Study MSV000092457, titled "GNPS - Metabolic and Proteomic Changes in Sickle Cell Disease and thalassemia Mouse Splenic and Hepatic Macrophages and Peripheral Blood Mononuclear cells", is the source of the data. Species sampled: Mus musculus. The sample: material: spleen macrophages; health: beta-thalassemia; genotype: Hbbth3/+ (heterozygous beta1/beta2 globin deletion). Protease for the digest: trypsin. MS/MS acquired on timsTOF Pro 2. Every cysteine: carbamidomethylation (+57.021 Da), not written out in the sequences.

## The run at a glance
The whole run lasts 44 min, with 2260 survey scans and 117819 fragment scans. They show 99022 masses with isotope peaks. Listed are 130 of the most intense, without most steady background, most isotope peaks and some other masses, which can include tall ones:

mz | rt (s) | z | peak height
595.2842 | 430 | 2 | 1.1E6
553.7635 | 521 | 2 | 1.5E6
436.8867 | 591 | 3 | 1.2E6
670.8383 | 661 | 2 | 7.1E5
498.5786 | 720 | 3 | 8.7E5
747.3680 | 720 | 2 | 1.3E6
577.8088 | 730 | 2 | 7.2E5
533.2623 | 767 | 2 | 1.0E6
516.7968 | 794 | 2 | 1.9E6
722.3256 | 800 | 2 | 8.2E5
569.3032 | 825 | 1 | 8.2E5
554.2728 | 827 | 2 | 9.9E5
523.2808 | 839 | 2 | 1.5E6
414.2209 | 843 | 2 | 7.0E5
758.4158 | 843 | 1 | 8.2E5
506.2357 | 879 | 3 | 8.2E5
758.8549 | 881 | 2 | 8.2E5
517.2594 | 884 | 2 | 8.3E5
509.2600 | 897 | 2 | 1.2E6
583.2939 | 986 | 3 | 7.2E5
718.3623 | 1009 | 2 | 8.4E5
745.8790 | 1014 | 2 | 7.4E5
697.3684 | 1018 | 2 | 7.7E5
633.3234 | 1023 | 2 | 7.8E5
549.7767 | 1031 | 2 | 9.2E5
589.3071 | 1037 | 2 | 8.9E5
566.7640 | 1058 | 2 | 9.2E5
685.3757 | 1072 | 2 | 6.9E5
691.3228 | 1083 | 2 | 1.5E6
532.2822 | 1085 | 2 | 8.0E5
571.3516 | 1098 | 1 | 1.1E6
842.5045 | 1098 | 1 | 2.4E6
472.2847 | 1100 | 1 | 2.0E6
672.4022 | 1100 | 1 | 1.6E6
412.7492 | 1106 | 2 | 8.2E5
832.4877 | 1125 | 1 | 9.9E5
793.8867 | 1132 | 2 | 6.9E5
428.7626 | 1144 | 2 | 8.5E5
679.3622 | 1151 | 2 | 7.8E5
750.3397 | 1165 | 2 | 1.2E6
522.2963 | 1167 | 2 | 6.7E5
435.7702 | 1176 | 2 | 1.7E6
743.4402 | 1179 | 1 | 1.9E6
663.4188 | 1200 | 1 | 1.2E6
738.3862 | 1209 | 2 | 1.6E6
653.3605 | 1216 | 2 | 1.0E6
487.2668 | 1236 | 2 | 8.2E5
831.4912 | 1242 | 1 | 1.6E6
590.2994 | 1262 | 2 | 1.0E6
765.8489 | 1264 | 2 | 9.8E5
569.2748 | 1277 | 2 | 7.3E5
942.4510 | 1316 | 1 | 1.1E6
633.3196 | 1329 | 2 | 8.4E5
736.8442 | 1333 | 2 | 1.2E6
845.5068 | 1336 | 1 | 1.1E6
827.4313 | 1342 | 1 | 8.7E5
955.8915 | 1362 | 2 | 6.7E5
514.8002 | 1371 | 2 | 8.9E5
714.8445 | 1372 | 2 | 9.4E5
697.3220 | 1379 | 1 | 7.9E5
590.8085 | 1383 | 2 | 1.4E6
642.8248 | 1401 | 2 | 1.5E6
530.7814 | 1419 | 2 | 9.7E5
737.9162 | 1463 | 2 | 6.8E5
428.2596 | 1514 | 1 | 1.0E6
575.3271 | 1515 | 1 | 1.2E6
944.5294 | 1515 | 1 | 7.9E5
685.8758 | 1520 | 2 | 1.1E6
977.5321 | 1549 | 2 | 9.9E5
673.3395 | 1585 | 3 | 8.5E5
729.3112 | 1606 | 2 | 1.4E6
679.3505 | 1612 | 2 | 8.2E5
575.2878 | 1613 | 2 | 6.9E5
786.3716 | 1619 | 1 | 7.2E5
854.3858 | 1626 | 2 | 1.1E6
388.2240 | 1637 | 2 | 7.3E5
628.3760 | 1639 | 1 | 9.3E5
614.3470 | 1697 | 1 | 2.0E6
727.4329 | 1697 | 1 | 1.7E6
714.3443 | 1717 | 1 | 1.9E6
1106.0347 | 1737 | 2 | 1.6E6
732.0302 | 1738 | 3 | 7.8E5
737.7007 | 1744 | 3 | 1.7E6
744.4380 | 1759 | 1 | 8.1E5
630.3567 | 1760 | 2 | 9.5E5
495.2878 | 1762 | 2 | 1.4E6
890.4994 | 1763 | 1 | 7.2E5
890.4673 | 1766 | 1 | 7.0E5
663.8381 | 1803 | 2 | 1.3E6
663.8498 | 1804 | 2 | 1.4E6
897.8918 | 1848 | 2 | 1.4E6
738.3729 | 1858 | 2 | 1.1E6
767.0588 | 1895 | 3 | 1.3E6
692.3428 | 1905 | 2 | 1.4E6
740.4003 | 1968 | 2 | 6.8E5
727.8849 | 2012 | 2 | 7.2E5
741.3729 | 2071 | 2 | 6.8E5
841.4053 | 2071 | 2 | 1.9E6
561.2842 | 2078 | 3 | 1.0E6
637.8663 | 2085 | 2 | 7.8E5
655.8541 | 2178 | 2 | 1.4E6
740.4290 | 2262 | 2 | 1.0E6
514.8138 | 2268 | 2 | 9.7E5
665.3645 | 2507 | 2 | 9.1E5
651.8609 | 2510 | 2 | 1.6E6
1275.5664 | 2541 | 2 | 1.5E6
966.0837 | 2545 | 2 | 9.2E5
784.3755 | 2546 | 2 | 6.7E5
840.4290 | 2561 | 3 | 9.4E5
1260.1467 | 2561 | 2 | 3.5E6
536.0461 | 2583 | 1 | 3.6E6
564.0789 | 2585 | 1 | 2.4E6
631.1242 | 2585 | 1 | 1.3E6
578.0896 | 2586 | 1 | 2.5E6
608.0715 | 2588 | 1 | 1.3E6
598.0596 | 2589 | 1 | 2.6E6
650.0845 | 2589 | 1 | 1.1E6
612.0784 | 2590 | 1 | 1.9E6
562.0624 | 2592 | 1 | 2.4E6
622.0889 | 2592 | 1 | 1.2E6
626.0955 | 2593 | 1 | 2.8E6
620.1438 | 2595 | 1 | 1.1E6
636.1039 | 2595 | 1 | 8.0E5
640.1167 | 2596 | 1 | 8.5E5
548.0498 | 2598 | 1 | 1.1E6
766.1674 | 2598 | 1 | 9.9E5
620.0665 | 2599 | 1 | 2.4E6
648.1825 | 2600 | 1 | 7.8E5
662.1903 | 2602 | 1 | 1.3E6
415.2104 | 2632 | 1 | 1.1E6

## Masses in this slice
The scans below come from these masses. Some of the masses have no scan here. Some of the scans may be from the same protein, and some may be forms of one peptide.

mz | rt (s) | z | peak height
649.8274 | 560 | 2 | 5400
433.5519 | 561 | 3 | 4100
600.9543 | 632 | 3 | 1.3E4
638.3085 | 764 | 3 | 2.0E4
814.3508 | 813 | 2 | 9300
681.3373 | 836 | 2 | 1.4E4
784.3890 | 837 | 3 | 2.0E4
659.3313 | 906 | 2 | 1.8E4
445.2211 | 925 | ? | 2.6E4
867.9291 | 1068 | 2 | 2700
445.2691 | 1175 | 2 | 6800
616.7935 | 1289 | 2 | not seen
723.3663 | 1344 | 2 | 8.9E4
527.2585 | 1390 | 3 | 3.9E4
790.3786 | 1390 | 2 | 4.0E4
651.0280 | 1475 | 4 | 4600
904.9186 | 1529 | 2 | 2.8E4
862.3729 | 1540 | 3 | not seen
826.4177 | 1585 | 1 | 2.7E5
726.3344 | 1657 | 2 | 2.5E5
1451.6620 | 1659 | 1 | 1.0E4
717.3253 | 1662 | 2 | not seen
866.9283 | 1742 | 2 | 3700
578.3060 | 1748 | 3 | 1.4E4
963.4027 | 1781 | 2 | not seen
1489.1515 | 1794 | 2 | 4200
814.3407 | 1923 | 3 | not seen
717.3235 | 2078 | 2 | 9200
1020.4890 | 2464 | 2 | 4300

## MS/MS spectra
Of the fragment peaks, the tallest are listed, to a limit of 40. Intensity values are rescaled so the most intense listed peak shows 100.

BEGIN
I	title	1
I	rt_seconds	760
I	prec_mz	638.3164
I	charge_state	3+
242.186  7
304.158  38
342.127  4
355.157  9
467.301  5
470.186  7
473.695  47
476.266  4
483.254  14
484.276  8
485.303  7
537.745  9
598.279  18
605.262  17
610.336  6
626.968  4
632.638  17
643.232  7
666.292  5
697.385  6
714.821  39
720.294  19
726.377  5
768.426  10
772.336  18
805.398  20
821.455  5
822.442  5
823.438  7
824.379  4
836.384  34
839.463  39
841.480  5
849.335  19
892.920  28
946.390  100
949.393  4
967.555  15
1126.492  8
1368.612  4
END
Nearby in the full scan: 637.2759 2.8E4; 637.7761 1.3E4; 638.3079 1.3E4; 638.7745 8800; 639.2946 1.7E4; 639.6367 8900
Top candidate: KIKDPDAAKPEDWDER
Conf.: 99%
Source protein: Calreticulin (Calr, P14211)
Fragment ions: {"946.390": "y7", "473.695": "y7²⁺", "839.463": "b8", "714.821": "y12²⁺", "304.158": "y2", "836.384": "y14²⁺", "892.920": "y15²⁺", "805.398": "b14²⁺", "849.335": "y6", "720.294": "y5", "772.336": "y13²⁺", "605.262": "y4", "632.638": "p-NH3³⁺", "967.555": "b9", "483.254": "int PDAAK", "768.426": "b7", "355.157": "int PDAA", "537.745": "y8²⁺", "484.276": "b9²⁺", "643.232": "int PEDWD", "242.186": "b2", "485.303": "b4", "697.385": "b6", "666.292": "y11²⁺", "821.455": "b8-H2O", "467.301": "b4-H2O", "822.442": "b8-NH3", "342.127": "int PED"}

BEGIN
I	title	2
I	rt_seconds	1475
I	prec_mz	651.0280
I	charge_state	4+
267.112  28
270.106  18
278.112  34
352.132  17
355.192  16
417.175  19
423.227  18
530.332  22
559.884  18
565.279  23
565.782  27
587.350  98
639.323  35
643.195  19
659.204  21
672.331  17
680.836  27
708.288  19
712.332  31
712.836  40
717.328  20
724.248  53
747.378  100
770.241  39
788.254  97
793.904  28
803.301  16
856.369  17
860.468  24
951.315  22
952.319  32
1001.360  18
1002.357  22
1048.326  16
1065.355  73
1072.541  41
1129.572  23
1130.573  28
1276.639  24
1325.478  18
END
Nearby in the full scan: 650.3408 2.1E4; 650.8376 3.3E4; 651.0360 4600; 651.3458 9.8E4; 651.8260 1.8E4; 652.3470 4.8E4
Top candidate: DM[Oxidation]HGDSEYNIM[Oxidation]FGPDICGPGTKK
Conf.: 99%
Source protein: Calreticulin (Calr, P14211)
Fragment ions: {"747.378": "y7", "587.350": "y6", "788.254": "b7", "1065.355": "b9", "724.248": "b7-CH4SO", "1072.541": "y10", "712.836": "y13²⁺ iso1", "770.241": "b7-H2O", "278.112": "int YN", "712.332": "y13²⁺", "1130.573": "y11 iso1", "565.782": "y11²⁺ iso1", "1276.639": "y12", "860.468": "y8", "565.279": "y11²⁺", "1129.572": "y11", "951.315": "b8", "1002.357": "b9-CH4SO iso1", "530.332": "y5", "659.204": "b6", "417.175": "int FGPD", "1325.478": "b11", "270.106": "int GPD", "1001.360": "b9-CH4SO", "352.132": "int M[Oxidation]FG", "1048.326": "b9-NH3"}

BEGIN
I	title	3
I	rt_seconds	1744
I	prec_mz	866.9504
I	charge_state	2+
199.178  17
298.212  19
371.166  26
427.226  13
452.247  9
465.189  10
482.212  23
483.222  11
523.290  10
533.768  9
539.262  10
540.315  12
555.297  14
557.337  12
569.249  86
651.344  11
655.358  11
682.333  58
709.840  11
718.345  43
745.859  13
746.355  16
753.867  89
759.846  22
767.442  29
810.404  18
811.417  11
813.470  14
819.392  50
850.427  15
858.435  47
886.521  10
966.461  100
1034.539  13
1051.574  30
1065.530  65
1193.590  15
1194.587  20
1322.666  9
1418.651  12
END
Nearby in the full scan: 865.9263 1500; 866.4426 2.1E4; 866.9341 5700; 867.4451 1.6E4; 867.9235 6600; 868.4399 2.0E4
Top candidate: LLANQQVFHISCFR
Conf.: 99%
Source protein: LIM domain and actin-binding protein 1 (Lima1, Q9ERG0)
Fragment ions: {"966.461": "y7", "753.867": "y12²⁺", "569.249": "y4", "1065.530": "y8", "682.333": "y5", "819.392": "y6", "858.435": "p-NH3²⁺", "718.345": "y11²⁺", "1051.574": "b9", "767.442": "b7", "371.166": "int NQQ", "482.212": "y3", "1194.587": "y9 iso1", "298.212": "b3", "810.404": "y13²⁺", "199.178": "a2", "1193.590": "y9", "1034.539": "b9-NH3", "427.226": "int LANQ", "1418.651": "y11-NH3", "540.315": "b5", "651.344": "b6-NH3", "709.840": "y11-NH3²⁺", "523.290": "b5-NH3", "465.189": "y3-NH3"}

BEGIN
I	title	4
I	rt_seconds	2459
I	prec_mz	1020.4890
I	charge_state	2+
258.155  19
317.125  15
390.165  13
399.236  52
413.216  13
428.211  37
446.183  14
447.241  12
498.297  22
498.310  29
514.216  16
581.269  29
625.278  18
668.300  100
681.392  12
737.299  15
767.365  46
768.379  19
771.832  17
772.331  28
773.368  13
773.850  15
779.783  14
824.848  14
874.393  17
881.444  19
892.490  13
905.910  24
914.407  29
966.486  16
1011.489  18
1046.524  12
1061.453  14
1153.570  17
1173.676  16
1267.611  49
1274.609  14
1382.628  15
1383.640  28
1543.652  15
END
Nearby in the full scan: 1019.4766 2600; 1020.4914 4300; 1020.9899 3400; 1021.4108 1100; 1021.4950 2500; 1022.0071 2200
Top candidate: IVWVCDGGCLLVSGFDSR
Conf.: 99%
Source protein: Coronin-7 (Coro7, Q9D2V7)
Fragment ions: {"668.300": "y6", "399.236": "b3", "1267.611": "y12", "767.365": "y7", "581.269": "y5", "498.310": "b4", "914.407": "y16²⁺", "772.331": "y14²⁺ iso1", "905.910": "y16-NH3²⁺", "1011.489": "p-H2O²⁺", "771.832": "y14²⁺", "1153.570": "y10", "1382.628": "y13", "446.183": "int WVC", "773.368": "b6"}

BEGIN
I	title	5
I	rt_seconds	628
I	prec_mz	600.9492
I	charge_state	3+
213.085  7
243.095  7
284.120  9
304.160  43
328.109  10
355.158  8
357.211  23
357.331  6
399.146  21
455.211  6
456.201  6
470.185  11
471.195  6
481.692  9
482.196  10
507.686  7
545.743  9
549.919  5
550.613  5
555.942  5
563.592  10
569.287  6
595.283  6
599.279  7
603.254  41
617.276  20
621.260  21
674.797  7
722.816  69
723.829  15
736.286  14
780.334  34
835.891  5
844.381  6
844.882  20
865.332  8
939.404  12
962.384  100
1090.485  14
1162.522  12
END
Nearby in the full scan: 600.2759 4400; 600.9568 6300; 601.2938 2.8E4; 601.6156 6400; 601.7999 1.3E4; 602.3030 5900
Against scan 1, the neutral mass is about 112.10 Da lighter. Recurring here: that scan's y2. Shifted by that mass, divided by the ion's charge: that scan's y8²⁺ to 481.692 (y7²⁺ here), y14²⁺ to 780.334 (y13²⁺ here).
Top candidate: IKDPDAAKPEDW[Oxidation]DER
Conf.: 75%
Source protein: Calreticulin (Calr, P14211), if the peptide is right
Fragment ions: {"962.384": "y7", "722.816": "y12²⁺", "304.160": "y2", "603.254": "y4-H2O", "780.334": "y13²⁺", "357.211": "b3", "399.146": "int DPDA", "621.260": "y4", "736.286": "y5", "1090.485": "y8", "482.196": "y7²⁺ iso1", "481.692": "y7²⁺", "545.743": "y8²⁺", "355.158": "int PDAA", "865.332": "y6", "213.085": "int DP", "595.283": "p-NH3³⁺", "844.381": "y14²⁺", "569.287": "b5"}

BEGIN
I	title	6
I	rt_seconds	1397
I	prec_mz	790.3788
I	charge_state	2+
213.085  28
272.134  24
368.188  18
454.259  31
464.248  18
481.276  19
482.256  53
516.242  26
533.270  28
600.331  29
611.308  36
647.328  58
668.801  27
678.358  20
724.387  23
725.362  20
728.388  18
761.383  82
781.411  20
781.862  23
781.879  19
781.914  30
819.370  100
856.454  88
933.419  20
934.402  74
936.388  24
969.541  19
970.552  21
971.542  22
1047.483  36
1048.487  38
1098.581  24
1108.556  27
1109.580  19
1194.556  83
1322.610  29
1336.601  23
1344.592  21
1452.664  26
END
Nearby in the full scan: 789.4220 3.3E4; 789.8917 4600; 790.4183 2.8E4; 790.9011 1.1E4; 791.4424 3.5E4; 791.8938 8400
Top candidate: KEQFLDGDAWTNR
Conf.: 99%
Source protein: Calreticulin (Calr, P14211)
Fragment ions: {"819.370": "y7", "1194.556": "y10", "761.383": "b6", "934.402": "y8", "647.328": "y5", "1048.487": "y9 iso1", "1047.483": "y9", "1322.610": "y11", "533.270": "b4", "516.242": "b4-NH3", "272.134": "y2-NH3", "781.862": "p-NH3²⁺", "933.419": "b8", "368.188": "b3-H2O"}

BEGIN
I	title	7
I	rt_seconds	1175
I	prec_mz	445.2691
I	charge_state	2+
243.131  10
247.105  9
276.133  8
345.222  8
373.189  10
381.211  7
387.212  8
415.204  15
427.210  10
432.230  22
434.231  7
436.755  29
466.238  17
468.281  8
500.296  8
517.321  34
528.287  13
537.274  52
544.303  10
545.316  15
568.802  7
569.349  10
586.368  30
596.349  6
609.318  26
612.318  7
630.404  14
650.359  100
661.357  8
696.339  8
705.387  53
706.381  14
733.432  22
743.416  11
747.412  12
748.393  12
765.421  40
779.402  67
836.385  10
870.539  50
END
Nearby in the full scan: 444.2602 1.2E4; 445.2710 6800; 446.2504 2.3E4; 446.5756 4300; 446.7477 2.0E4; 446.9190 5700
Top candidate: RFQILGR
Conf.: 95%
Source protein: DnaJ homolog subfamily C member 9 (Dnajc9, Q91WN1)
Fragment ions: {"517.321": "a4", "586.368": "y5", "436.755": "p-NH3²⁺", "432.230": "b3", "733.432": "y6", "545.316": "b4", "415.204": "b3-NH3", "528.287": "b4-NH3", "345.222": "y3"}

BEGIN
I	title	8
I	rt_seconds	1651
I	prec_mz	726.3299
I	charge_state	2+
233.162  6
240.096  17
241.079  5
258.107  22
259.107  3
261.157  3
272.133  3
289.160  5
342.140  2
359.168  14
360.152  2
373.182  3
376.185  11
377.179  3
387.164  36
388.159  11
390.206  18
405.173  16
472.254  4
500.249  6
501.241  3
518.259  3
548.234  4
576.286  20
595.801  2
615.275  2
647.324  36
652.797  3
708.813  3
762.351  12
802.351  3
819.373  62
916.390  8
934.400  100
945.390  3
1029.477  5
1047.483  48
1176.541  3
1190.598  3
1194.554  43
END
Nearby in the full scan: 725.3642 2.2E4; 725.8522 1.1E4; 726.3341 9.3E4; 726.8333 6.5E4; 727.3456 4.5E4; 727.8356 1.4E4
Compared with scan 6, the neutral mass is about 128.10 Da lighter. The peaks in common include that scan's y5, y7, y8, y9 and y10. Shifted by that mass: scan 6's b4 to 405.173 (b3 here).
Top candidate: EQFLDGDAWTNR
Conf.: 99%
Source protein: Calreticulin (Calr, P14211)
Fragment ions: {"934.400": "y8", "819.373": "y7", "1047.483": "y9", "1194.554": "y10", "647.324": "y5", "387.164": "b3-H2O", "258.107": "b2", "576.286": "y4", "390.206": "y3", "240.096": "b2-H2O", "405.173": "b3", "359.168": "int AWT", "762.351": "y6", "376.185": "int FLD", "916.390": "y8-H2O", "500.249": "b4-H2O", "233.162": "int FL-CO", "289.160": "y2", "241.079": "b2-NH3", "1029.477": "y9-H2O", "373.182": "y3-NH3", "652.797": "y11-H2O²⁺", "802.351": "y7-NH3", "518.259": "b4", "272.133": "y2-NH3", "1176.541": "y10-H2O", "261.157": "int FL", "377.179": "a3", "615.275": "b5-H2O"}

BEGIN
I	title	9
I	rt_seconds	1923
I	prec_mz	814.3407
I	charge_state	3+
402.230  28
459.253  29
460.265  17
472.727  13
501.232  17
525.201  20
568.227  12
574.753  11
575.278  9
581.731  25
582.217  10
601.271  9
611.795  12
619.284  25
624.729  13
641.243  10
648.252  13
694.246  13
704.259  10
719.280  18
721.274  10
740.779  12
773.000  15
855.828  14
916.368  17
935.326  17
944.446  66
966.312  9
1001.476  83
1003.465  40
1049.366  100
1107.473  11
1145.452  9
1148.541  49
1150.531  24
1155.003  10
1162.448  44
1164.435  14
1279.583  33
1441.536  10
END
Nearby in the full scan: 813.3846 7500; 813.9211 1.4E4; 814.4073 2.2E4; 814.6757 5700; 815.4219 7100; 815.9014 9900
Top candidate: DMHGDSEYNIMFGPDICGPGTK
Conf.: 90%
Source protein: Calreticulin (Calr, P14211)
Fragment ions: {"1049.366": "b9", "1001.476": "y10", "944.446": "y9", "1148.541": "y11", "1162.448": "b10", "1279.583": "y12", "459.253": "y5", "402.230": "y4", "581.731": "b10²⁺", "619.284": "y6", "501.232": "y10²⁺", "935.326": "b8", "472.727": "y9²⁺", "740.779": "b13-NH3²⁺", "1155.003": "y21-NH3²⁺", "601.271": "y6-H2O"}

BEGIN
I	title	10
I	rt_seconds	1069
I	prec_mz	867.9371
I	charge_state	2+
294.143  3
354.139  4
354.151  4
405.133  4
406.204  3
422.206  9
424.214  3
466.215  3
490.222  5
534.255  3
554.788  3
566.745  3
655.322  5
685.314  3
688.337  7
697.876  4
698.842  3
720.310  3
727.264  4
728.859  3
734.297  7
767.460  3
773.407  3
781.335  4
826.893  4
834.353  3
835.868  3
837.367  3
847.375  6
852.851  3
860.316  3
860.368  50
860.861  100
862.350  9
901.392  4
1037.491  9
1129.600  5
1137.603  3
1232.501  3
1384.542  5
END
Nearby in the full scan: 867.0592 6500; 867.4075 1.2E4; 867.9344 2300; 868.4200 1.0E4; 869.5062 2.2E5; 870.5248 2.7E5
Top candidate: TIQQNITEQASVM[Oxidation]QK
Conf.: 30%
Source protein: Deubiquitinating protein VCPIP1 (Vcpip1, Q8CDG3), if the peptide is right
Fragment ions: {"422.206": "y3", "1037.491": "y9", "688.337": "y12-NH3²⁺"}

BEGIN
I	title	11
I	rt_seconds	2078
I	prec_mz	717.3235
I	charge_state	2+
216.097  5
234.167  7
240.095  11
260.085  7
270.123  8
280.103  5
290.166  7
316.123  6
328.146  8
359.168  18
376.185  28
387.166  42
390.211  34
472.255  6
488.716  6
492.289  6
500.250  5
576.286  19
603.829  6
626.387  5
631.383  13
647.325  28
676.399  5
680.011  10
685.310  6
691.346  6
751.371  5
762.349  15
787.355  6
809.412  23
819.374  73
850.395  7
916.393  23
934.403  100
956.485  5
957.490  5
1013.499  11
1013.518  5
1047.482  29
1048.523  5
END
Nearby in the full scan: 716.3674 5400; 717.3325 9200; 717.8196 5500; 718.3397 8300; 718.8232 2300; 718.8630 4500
Relative to scan 8, the neutral mass is about 18.01 Da lighter. Shared peaks include scan 8's y3, y4, y5, y6, y7, y8 and y9. Moved by the same mass: that scan's b2 to 240.095, b3 to 387.166, b4 to 500.250.
Top candidate: [Glu->pyro-Glu]-EQFLDGDAWTNR
Conf.: 75%
Source protein: Calreticulin (Calr, P14211), if the peptide is right
Fragment ions: {"934.403": "y8", "819.374": "y7", "387.166": "b3", "390.211": "y3", "1047.482": "y9", "376.185": "int FLD", "647.325": "y5", "916.393": "y8-H2O", "576.286": "y4", "359.168": "a3", "762.349": "y6", "240.095": "b2", "472.255": "a4", "500.250": "b4", "216.097": "int TN"}

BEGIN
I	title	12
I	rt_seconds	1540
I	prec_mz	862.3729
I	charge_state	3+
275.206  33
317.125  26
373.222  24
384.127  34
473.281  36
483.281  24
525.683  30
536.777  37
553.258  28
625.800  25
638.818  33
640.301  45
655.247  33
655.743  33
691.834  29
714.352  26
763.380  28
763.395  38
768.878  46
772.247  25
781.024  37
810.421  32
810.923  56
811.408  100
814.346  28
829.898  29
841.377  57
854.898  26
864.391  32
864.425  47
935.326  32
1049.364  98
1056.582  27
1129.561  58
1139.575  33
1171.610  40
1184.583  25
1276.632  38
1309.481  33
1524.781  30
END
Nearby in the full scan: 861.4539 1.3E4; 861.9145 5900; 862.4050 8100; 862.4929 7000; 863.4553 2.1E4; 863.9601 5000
Relative to scan 2, this peptide measures about 15.99 Da lighter. Recurring here: that scan's y11 and y12. Shifted by that mass: that scan's b8 to 935.326, b9 to 1049.364, b11 to 1309.481.
Top candidate: DMHGDSEYNIM[Oxidation]FGPDICGPGTKK
Conf.: 90%
Source protein: Calreticulin (Calr, P14211)
Fragment ions: {"1049.364": "b9", "1129.561": "y11", "768.878": "y14²⁺", "1276.632": "y12", "536.777": "y10²⁺", "384.127": "b3", "275.206": "y2", "655.743": "b11²⁺ iso1", "1309.481": "b11", "638.818": "y12²⁺", "655.247": "b11²⁺", "935.326": "b8", "772.247": "b7"}

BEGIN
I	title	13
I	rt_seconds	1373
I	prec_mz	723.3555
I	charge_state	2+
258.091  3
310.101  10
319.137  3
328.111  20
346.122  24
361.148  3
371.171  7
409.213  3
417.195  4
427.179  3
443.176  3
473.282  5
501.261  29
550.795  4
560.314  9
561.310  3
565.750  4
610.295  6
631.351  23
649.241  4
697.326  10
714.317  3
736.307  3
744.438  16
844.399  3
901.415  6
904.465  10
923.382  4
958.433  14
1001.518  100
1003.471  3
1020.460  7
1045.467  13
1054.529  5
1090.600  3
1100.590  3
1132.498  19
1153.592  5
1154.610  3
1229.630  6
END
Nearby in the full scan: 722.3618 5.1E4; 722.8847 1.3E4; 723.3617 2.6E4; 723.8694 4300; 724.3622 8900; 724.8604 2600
Top candidate: ESEVPCIASGQLR
Conf.: 99%
Source protein: Scavenger receptor cysteine-rich type 1 protein M130 (Cd163, Q2VLH6)
Fragment ions: {"1001.518": "y9", "501.261": "y9²⁺", "346.122": "b3", "631.351": "y6", "328.111": "b3-H2O", "744.438": "y7", "904.465": "y8", "560.314": "y5", "1229.630": "y11", "473.282": "y4", "550.795": "y10²⁺", "427.179": "b4-H2O", "258.091": "int PC", "1100.590": "y10"}

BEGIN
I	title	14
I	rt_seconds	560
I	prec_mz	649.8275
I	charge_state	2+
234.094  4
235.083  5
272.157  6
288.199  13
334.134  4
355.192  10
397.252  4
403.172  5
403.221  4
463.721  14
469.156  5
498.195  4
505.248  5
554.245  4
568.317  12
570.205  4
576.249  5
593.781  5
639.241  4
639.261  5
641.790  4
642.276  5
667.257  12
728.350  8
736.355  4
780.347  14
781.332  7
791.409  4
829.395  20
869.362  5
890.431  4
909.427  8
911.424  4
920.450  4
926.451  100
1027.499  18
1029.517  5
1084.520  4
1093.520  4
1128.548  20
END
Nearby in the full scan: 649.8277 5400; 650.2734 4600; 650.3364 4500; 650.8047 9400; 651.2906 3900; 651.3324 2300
Top candidate: AVTTPTCGNHIK
Conf.: 99%
Source protein: Coronin-7 (Coro7, Q9D2V7)
Fragment ions: {"926.451": "y8", "829.395": "y7", "1128.548": "y10", "1027.499": "y9", "463.721": "y8²⁺", "667.257": "int PTCGNH", "568.317": "y5", "355.192": "b4-H2O", "728.350": "y6", "909.427": "y8-NH3", "272.157": "b3", "505.248": "y9-H2O²⁺", "469.156": "int CGNH", "397.252": "y3"}

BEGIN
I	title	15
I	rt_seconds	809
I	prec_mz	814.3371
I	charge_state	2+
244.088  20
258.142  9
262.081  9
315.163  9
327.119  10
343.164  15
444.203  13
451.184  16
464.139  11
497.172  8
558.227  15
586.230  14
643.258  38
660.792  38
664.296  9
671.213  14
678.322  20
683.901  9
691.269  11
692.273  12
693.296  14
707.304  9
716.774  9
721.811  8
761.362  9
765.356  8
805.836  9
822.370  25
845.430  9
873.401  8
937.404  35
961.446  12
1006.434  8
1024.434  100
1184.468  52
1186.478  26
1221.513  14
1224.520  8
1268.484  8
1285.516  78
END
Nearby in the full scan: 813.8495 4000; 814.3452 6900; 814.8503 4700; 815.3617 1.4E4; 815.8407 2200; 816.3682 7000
Top candidate: DAGVTCSDGSNLEM[Oxidation]R
Conf.: 99%
Source protein: Scavenger receptor cysteine-rich type 1 protein M130 (Cd163, Q2VLH6)
Fragment ions: {"1024.434": "y9", "1285.516": "y11", "1184.468": "y10", "643.258": "y11²⁺", "937.404": "y8", "822.370": "y7", "678.322": "y5", "244.088": "b3", "343.164": "b4", "586.230": "b6-H2O", "1221.513": "y11-CH4SO", "444.203": "b5", "691.269": "b7", "805.836": "p-NH3²⁺", "258.142": "int GVT", "315.163": "a4", "1006.434": "y9-H2O", "873.401": "y8-CH4SO", "765.356": "y6", "1268.484": "y11-NH3"}

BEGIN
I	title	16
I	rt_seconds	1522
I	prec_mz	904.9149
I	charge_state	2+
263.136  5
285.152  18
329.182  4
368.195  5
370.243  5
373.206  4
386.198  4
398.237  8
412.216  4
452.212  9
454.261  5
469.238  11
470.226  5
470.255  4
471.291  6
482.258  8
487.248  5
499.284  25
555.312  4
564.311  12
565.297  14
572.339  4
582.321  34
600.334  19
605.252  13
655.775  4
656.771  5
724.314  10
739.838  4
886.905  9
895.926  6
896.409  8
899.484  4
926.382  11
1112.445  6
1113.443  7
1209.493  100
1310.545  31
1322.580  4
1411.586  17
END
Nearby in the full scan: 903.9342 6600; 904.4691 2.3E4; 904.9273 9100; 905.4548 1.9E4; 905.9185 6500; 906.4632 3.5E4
Top candidate: GLNLTTPGESDGFCANR
Conf.: 90%
Source protein: Coronin-7 (Coro7, Q9D2V7)
Fragment ions: {"1209.493": "y11", "582.321": "b6-H2O", "1310.545": "y12", "499.284": "b5", "600.334": "b6", "285.152": "b3", "1411.586": "y13", "605.252": "y11²⁺", "926.382": "y8", "724.314": "y6", "398.237": "b4", "896.409": "p-NH3²⁺", "482.258": "b5-NH3", "1113.443": "y10 iso1", "471.291": "a5", "1112.445": "y10", "895.926": "p-H2O²⁺", "370.243": "a4", "655.775": "y12²⁺", "572.339": "a6", "329.182": "int NLT"}

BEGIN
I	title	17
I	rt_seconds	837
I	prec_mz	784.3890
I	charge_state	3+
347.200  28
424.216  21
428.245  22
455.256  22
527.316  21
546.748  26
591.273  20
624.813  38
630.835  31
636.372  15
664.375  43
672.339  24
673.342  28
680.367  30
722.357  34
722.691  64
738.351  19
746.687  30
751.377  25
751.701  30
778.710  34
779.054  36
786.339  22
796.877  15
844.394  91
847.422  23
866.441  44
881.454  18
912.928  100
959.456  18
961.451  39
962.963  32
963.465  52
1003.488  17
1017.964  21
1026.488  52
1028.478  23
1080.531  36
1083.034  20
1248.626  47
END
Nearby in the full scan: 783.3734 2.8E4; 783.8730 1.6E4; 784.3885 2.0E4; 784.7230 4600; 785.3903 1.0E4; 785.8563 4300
Top candidate: VSLQVHPDRVEEDQKEDATR
Conf.: 99%
Source protein: DnaJ homolog subfamily C member 9 (Dnajc9, Q91WN1)
Fragment ions: {"912.928": "y15²⁺", "844.394": "y14²⁺", "722.691": "y18³⁺ iso1", "1026.488": "y17²⁺", "664.375": "b6", "778.710": "p-NH3³⁺", "722.357": "y18³⁺", "630.835": "b11²⁺", "347.200": "y3", "847.422": "y7", "428.245": "b4", "424.216": "y7²⁺", "527.316": "b5", "1017.964": "y17-NH3²⁺", "1083.034": "y18²⁺", "591.273": "y5", "738.351": "y12²⁺"}

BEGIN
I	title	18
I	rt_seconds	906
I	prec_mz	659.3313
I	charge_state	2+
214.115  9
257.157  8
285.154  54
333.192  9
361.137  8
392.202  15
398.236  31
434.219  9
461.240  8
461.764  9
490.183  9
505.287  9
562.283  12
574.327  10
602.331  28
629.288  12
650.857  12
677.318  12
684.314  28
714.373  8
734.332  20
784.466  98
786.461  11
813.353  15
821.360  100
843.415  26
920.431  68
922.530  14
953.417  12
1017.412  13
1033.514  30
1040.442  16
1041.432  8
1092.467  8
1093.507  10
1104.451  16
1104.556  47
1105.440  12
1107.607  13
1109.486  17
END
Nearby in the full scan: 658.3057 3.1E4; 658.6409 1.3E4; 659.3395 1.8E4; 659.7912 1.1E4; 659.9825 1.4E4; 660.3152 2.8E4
Top candidate: NVALLDEQCKK
Conf.: 50%
Source protein: FYVE, RhoGEF and PH domain-containing protein 6 (Fgd6, Q69ZL1), if the peptide is right
Fragment ions: {"920.431": "y7", "285.154": "b3", "1104.556": "y9", "398.236": "b4", "1033.514": "y8", "602.331": "y10²⁺", "214.115": "b2", "257.157": "a3"}

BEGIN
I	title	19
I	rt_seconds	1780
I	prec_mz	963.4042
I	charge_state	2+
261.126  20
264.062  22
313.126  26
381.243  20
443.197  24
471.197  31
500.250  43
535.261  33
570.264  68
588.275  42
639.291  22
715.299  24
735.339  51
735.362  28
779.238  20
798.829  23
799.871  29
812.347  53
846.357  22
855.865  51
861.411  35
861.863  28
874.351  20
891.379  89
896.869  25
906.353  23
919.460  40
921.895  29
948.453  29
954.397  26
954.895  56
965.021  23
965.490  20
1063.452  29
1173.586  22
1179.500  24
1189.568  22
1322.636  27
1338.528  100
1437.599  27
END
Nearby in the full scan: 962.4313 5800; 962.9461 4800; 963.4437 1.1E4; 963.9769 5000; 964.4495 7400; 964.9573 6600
Top candidate: GSWGTVCDDSWDLNDAK
Conf.: 90%
Source protein: Scavenger receptor cysteine-rich type 1 protein M130 (Cd163, Q2VLH6)
Fragment ions: {"1338.528": "y11", "891.379": "y15²⁺", "570.264": "b6-H2O", "954.895": "p-NH3²⁺", "588.275": "b6", "861.411": "y7", "471.197": "b5-H2O", "948.453": "y8", "1063.452": "y9", "1437.599": "y12", "313.126": "b3-H2O", "954.397": "p-H2O²⁺"}

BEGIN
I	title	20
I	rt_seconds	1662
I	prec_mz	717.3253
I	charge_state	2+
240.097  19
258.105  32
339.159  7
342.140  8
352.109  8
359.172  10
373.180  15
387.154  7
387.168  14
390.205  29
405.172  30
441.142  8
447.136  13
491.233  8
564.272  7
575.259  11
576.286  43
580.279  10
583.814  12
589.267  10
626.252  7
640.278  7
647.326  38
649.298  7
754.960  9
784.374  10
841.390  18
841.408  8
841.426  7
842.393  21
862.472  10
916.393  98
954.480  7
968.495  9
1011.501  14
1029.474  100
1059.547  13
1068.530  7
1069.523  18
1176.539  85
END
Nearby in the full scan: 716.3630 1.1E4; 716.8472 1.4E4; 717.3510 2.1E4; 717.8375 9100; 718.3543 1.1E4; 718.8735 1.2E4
Top candidate: EQFLDGD[Dehydrated]AWTNR
Conf.: 45%
Other possibilities: EQFLD[Dehydrated]GDAWTNR (prob. 45%)
Source protein: Calreticulin (Calr, P14211)
Fragment ions for the first candidate: {"1029.474": "y9", "916.393": "y8", "1176.539": "y10", "576.286": "y4", "647.326": "y5", "258.105": "b2", "405.172": "b3", "390.205": "y3", "240.097": "b2-H2O", "373.180": "y3-NH3", "387.168": "b3-H2O", "359.172": "int AWT"}

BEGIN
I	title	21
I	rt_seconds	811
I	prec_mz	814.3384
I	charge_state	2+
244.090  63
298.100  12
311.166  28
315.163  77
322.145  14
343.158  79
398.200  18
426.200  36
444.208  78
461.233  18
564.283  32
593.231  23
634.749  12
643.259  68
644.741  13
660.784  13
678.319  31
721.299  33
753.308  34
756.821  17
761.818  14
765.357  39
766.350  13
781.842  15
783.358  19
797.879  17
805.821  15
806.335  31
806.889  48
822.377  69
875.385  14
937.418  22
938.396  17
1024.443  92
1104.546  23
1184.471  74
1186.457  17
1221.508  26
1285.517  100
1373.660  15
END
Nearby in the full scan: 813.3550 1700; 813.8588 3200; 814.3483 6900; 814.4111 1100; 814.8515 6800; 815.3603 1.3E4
Same precursor as scan 15 and at about the same time. Recurring here: that scan's y5, y6, y7, y8, y9, y10, y11 and y11²⁺.
Top candidate: DAGVTCSDGSNLEM[Oxidation]R
Conf.: 99%
Source protein: Scavenger receptor cysteine-rich type 1 protein M130 (Cd163, Q2VLH6)
Fragment ions: {"1285.517": "y11", "1024.443": "y9", "343.158": "b4", "444.208": "b5", "1184.471": "y10", "822.377": "y7", "643.259": "y11²⁺", "244.090": "b3", "765.357": "y6", "426.200": "b5-H2O", "721.299": "y13²⁺", "564.283": "y4", "678.319": "y5", "1221.508": "y11-CH4SO", "937.418": "y8", "756.821": "y14²⁺", "805.821": "p-NH3²⁺", "634.749": "y11-NH3²⁺"}

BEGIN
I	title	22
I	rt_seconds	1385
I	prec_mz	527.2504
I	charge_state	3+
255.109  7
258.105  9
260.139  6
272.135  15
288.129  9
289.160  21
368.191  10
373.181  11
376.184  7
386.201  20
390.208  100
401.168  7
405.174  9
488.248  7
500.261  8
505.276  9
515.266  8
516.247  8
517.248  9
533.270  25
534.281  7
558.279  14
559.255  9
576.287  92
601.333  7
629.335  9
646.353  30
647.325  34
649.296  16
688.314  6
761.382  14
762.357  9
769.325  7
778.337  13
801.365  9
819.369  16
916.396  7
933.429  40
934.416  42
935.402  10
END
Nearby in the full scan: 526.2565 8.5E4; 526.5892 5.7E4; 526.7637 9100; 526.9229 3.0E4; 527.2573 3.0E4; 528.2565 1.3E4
The same neutral mass as scan 6, in a different charge state and at about the same time. Recurring here: that scan's b4, b6, b8, y5 and y7.
Top candidate: KEQFLDGDAWTNR
Conf.: 99%
Source protein: Calreticulin (Calr, P14211)
Fragment ions: {"390.208": "y3", "576.287": "y4", "933.429": "b8", "647.325": "y5", "646.353": "b5", "533.270": "b4", "289.160": "y2", "386.201": "b3", "819.369": "y7", "272.135": "y2-NH3", "761.382": "b6", "558.279": "y4-H2O", "373.181": "y3-NH3", "368.191": "b3-H2O", "405.174": "int EQF", "559.255": "y4-NH3", "762.357": "y6", "505.276": "a4", "515.266": "b4-H2O", "516.247": "b4-NH3", "916.396": "b8-NH3", "376.184": "int FLD", "401.168": "int LDGD"}

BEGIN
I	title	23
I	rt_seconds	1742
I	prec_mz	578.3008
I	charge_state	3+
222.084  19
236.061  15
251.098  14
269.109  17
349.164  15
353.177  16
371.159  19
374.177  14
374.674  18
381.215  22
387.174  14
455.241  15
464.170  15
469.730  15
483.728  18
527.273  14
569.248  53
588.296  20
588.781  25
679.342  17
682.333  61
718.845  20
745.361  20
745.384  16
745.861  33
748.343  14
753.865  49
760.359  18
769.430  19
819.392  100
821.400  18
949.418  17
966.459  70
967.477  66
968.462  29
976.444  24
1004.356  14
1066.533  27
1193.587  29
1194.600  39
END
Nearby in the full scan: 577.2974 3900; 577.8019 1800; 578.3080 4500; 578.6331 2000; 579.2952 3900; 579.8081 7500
The same neutral mass as scan 3, in a different charge state and at about the same time. The peaks in common include that scan's y4, y5, y6, y7, y9 and y12²⁺.
Top candidate: LLANQQVFHISCFR
Conf.: 90%
Source protein: LIM domain and actin-binding protein 1 (Lima1, Q9ERG0)
Fragment ions: {"819.392": "y6", "966.459": "y7", "682.333": "y5", "569.248": "y4", "753.865": "y12²⁺", "1194.600": "y9 iso1", "1193.587": "y9", "588.781": "y9-NH3²⁺", "588.296": "y9-H2O²⁺"}

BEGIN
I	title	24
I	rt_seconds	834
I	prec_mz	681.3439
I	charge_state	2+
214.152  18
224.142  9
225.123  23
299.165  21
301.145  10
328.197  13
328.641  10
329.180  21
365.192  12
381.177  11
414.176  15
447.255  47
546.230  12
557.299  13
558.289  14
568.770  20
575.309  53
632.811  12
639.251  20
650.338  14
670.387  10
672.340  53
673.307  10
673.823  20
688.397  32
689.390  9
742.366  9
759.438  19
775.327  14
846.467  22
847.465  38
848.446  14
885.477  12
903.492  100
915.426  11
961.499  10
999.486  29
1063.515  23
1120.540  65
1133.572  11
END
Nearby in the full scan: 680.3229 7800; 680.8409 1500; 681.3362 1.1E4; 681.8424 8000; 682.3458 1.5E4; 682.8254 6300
Top candidate: QLGCGSALQTQAK
Conf.: 99%
Source protein: Scavenger receptor cysteine-rich type 1 protein M130 (Cd163, Q2VLH6)
Fragment ions: {"903.492": "y9", "1120.540": "y11", "672.340": "p-H2O²⁺", "575.309": "y5", "447.255": "y4", "688.397": "y6", "1063.515": "y10", "225.123": "b2-NH3", "846.467": "y8", "329.180": "y3-NH3", "759.438": "y7", "214.152": "a2", "558.289": "y5-NH3", "328.197": "y3-H2O", "557.299": "y5-H2O", "885.477": "y9-H2O", "915.426": "b9", "670.387": "y6-H2O", "224.142": "b2-H2O"}

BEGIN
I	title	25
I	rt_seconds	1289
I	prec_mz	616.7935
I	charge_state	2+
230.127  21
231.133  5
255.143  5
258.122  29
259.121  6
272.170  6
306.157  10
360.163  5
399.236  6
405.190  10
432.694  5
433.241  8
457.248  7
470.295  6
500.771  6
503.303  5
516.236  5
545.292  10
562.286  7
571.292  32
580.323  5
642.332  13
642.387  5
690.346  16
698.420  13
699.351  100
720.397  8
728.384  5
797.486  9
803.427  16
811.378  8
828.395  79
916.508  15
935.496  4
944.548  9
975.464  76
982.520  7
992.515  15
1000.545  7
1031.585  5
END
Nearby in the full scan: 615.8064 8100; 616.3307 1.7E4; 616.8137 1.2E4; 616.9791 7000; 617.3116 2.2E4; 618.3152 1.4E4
Top candidate: AWFEGANGQPR
Conf.: 99%
Source protein: Coronin-7 (Coro7, Q9D2V7)
Fragment ions: {"699.351": "y7", "828.395": "y8", "975.464": "y9", "571.292": "y5", "258.122": "b2", "230.127": "a2", "642.332": "y6", "405.190": "b3", "457.248": "y4", "272.170": "y2", "255.143": "y2-NH3"}
Likely interfering peptide: EASFVLHTISK/2 at m/z 616.33, with y6 698.420, y7 797.486, y8 944.548, y9 1031.585

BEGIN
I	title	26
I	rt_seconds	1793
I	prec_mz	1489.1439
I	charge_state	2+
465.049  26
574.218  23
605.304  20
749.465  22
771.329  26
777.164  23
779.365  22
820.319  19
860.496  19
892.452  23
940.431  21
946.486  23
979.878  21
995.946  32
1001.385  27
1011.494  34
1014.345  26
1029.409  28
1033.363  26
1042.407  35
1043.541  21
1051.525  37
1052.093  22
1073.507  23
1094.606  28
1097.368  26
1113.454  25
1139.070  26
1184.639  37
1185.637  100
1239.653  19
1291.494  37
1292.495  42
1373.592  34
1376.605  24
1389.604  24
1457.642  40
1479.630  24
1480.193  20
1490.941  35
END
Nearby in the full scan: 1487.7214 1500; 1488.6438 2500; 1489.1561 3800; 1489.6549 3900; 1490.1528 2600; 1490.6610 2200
Top candidate: not identified

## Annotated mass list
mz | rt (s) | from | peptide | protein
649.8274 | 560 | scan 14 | AVTTPTCGNHIK | Coro7
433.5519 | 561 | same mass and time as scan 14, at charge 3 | AVTTPTCGNHIK | Coro7
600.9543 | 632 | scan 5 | IKDPDAAKPEDW[Oxidation]DER (uncertain) | Calr, if the peptide is right
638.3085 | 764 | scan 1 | KIKDPDAAKPEDWDER | Calr
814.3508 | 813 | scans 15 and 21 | DAGVTCSDGSNLEM[Oxidation]R | Cd163
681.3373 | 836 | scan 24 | QLGCGSALQTQAK | Cd163
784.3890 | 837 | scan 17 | VSLQVHPDRVEEDQKEDATR | Dnajc9
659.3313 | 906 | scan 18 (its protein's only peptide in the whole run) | NVALLDEQCKK (uncertain) | Fgd6, if the peptide is right (rests on one peptide)
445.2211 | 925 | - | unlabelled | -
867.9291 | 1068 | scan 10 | TIQQNITEQASVM[Oxidation]QK (only a guess) | Vcpip1, if the peptide is right
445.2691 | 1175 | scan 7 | RFQILGR | Dnajc9
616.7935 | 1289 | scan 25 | AWFEGANGQPR | Coro7
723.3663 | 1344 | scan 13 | ESEVPCIASGQLR | Cd163
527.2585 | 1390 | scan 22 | KEQFLDGDAWTNR | Calr
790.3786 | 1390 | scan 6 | KEQFLDGDAWTNR | Calr
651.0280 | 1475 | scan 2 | DM[Oxidation]HGDSEYNIM[Oxidation]FGPDICGPGTKK | Calr
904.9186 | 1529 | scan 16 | GLNLTTPGESDGFCANR | Coro7
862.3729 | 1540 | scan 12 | DMHGDSEYNIM[Oxidation]FGPDICGPGTKK | Calr
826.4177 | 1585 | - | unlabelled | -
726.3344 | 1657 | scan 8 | EQFLDGDAWTNR | Calr
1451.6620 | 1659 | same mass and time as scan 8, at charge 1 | EQFLDGDAWTNR | Calr
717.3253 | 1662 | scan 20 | EQFLDGD[Dehydrated]AWTNR (site uncertain) | Calr
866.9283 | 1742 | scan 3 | LLANQQVFHISCFR | Lima1
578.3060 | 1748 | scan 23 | LLANQQVFHISCFR | Lima1
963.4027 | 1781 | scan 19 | GSWGTVCDDSWDLNDAK | Cd163
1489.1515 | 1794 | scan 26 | unlabelled | -
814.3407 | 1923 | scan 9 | DMHGDSEYNIMFGPDICGPGTK | Calr
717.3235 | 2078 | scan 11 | [Glu->pyro-Glu]-EQFLDGDAWTNR (uncertain) | Calr, if the peptide is right
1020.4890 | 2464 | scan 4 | IVWVCDGGCLLVSGFDSR | Coro7

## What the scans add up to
- Scans 1, 2, 6, 8, 9, 12, 20 and 22: 5 peptides of Calreticulin (Calr, P14211). These scans cover residues 24-36, 121-143 and 207-222 of its 416 residues. Scans 5 and 11 may belong here too.
- Scans 4, 14, 16 and 25: 4 peptides of Coronin-7 (Coro7, Q9D2V7). These scans cover residues 28-39, 489-505, 684-701 and 840-850 of its 922 residues.
- Scans 7 and 17: 2 peptides of DnaJ homolog subfamily C member 9 (Dnajc9, Q91WN1). These scans cover residues 38-64 of its 259 residues.
- Scans 13, 15, 19, 21 and 24: 4 peptides of Scavenger receptor cysteine-rich type 1 protein M130 (Cd163, Q2VLH6). These scans cover residues 144-158, 412-424, 708-720 and 949-965 of its 1121 residues.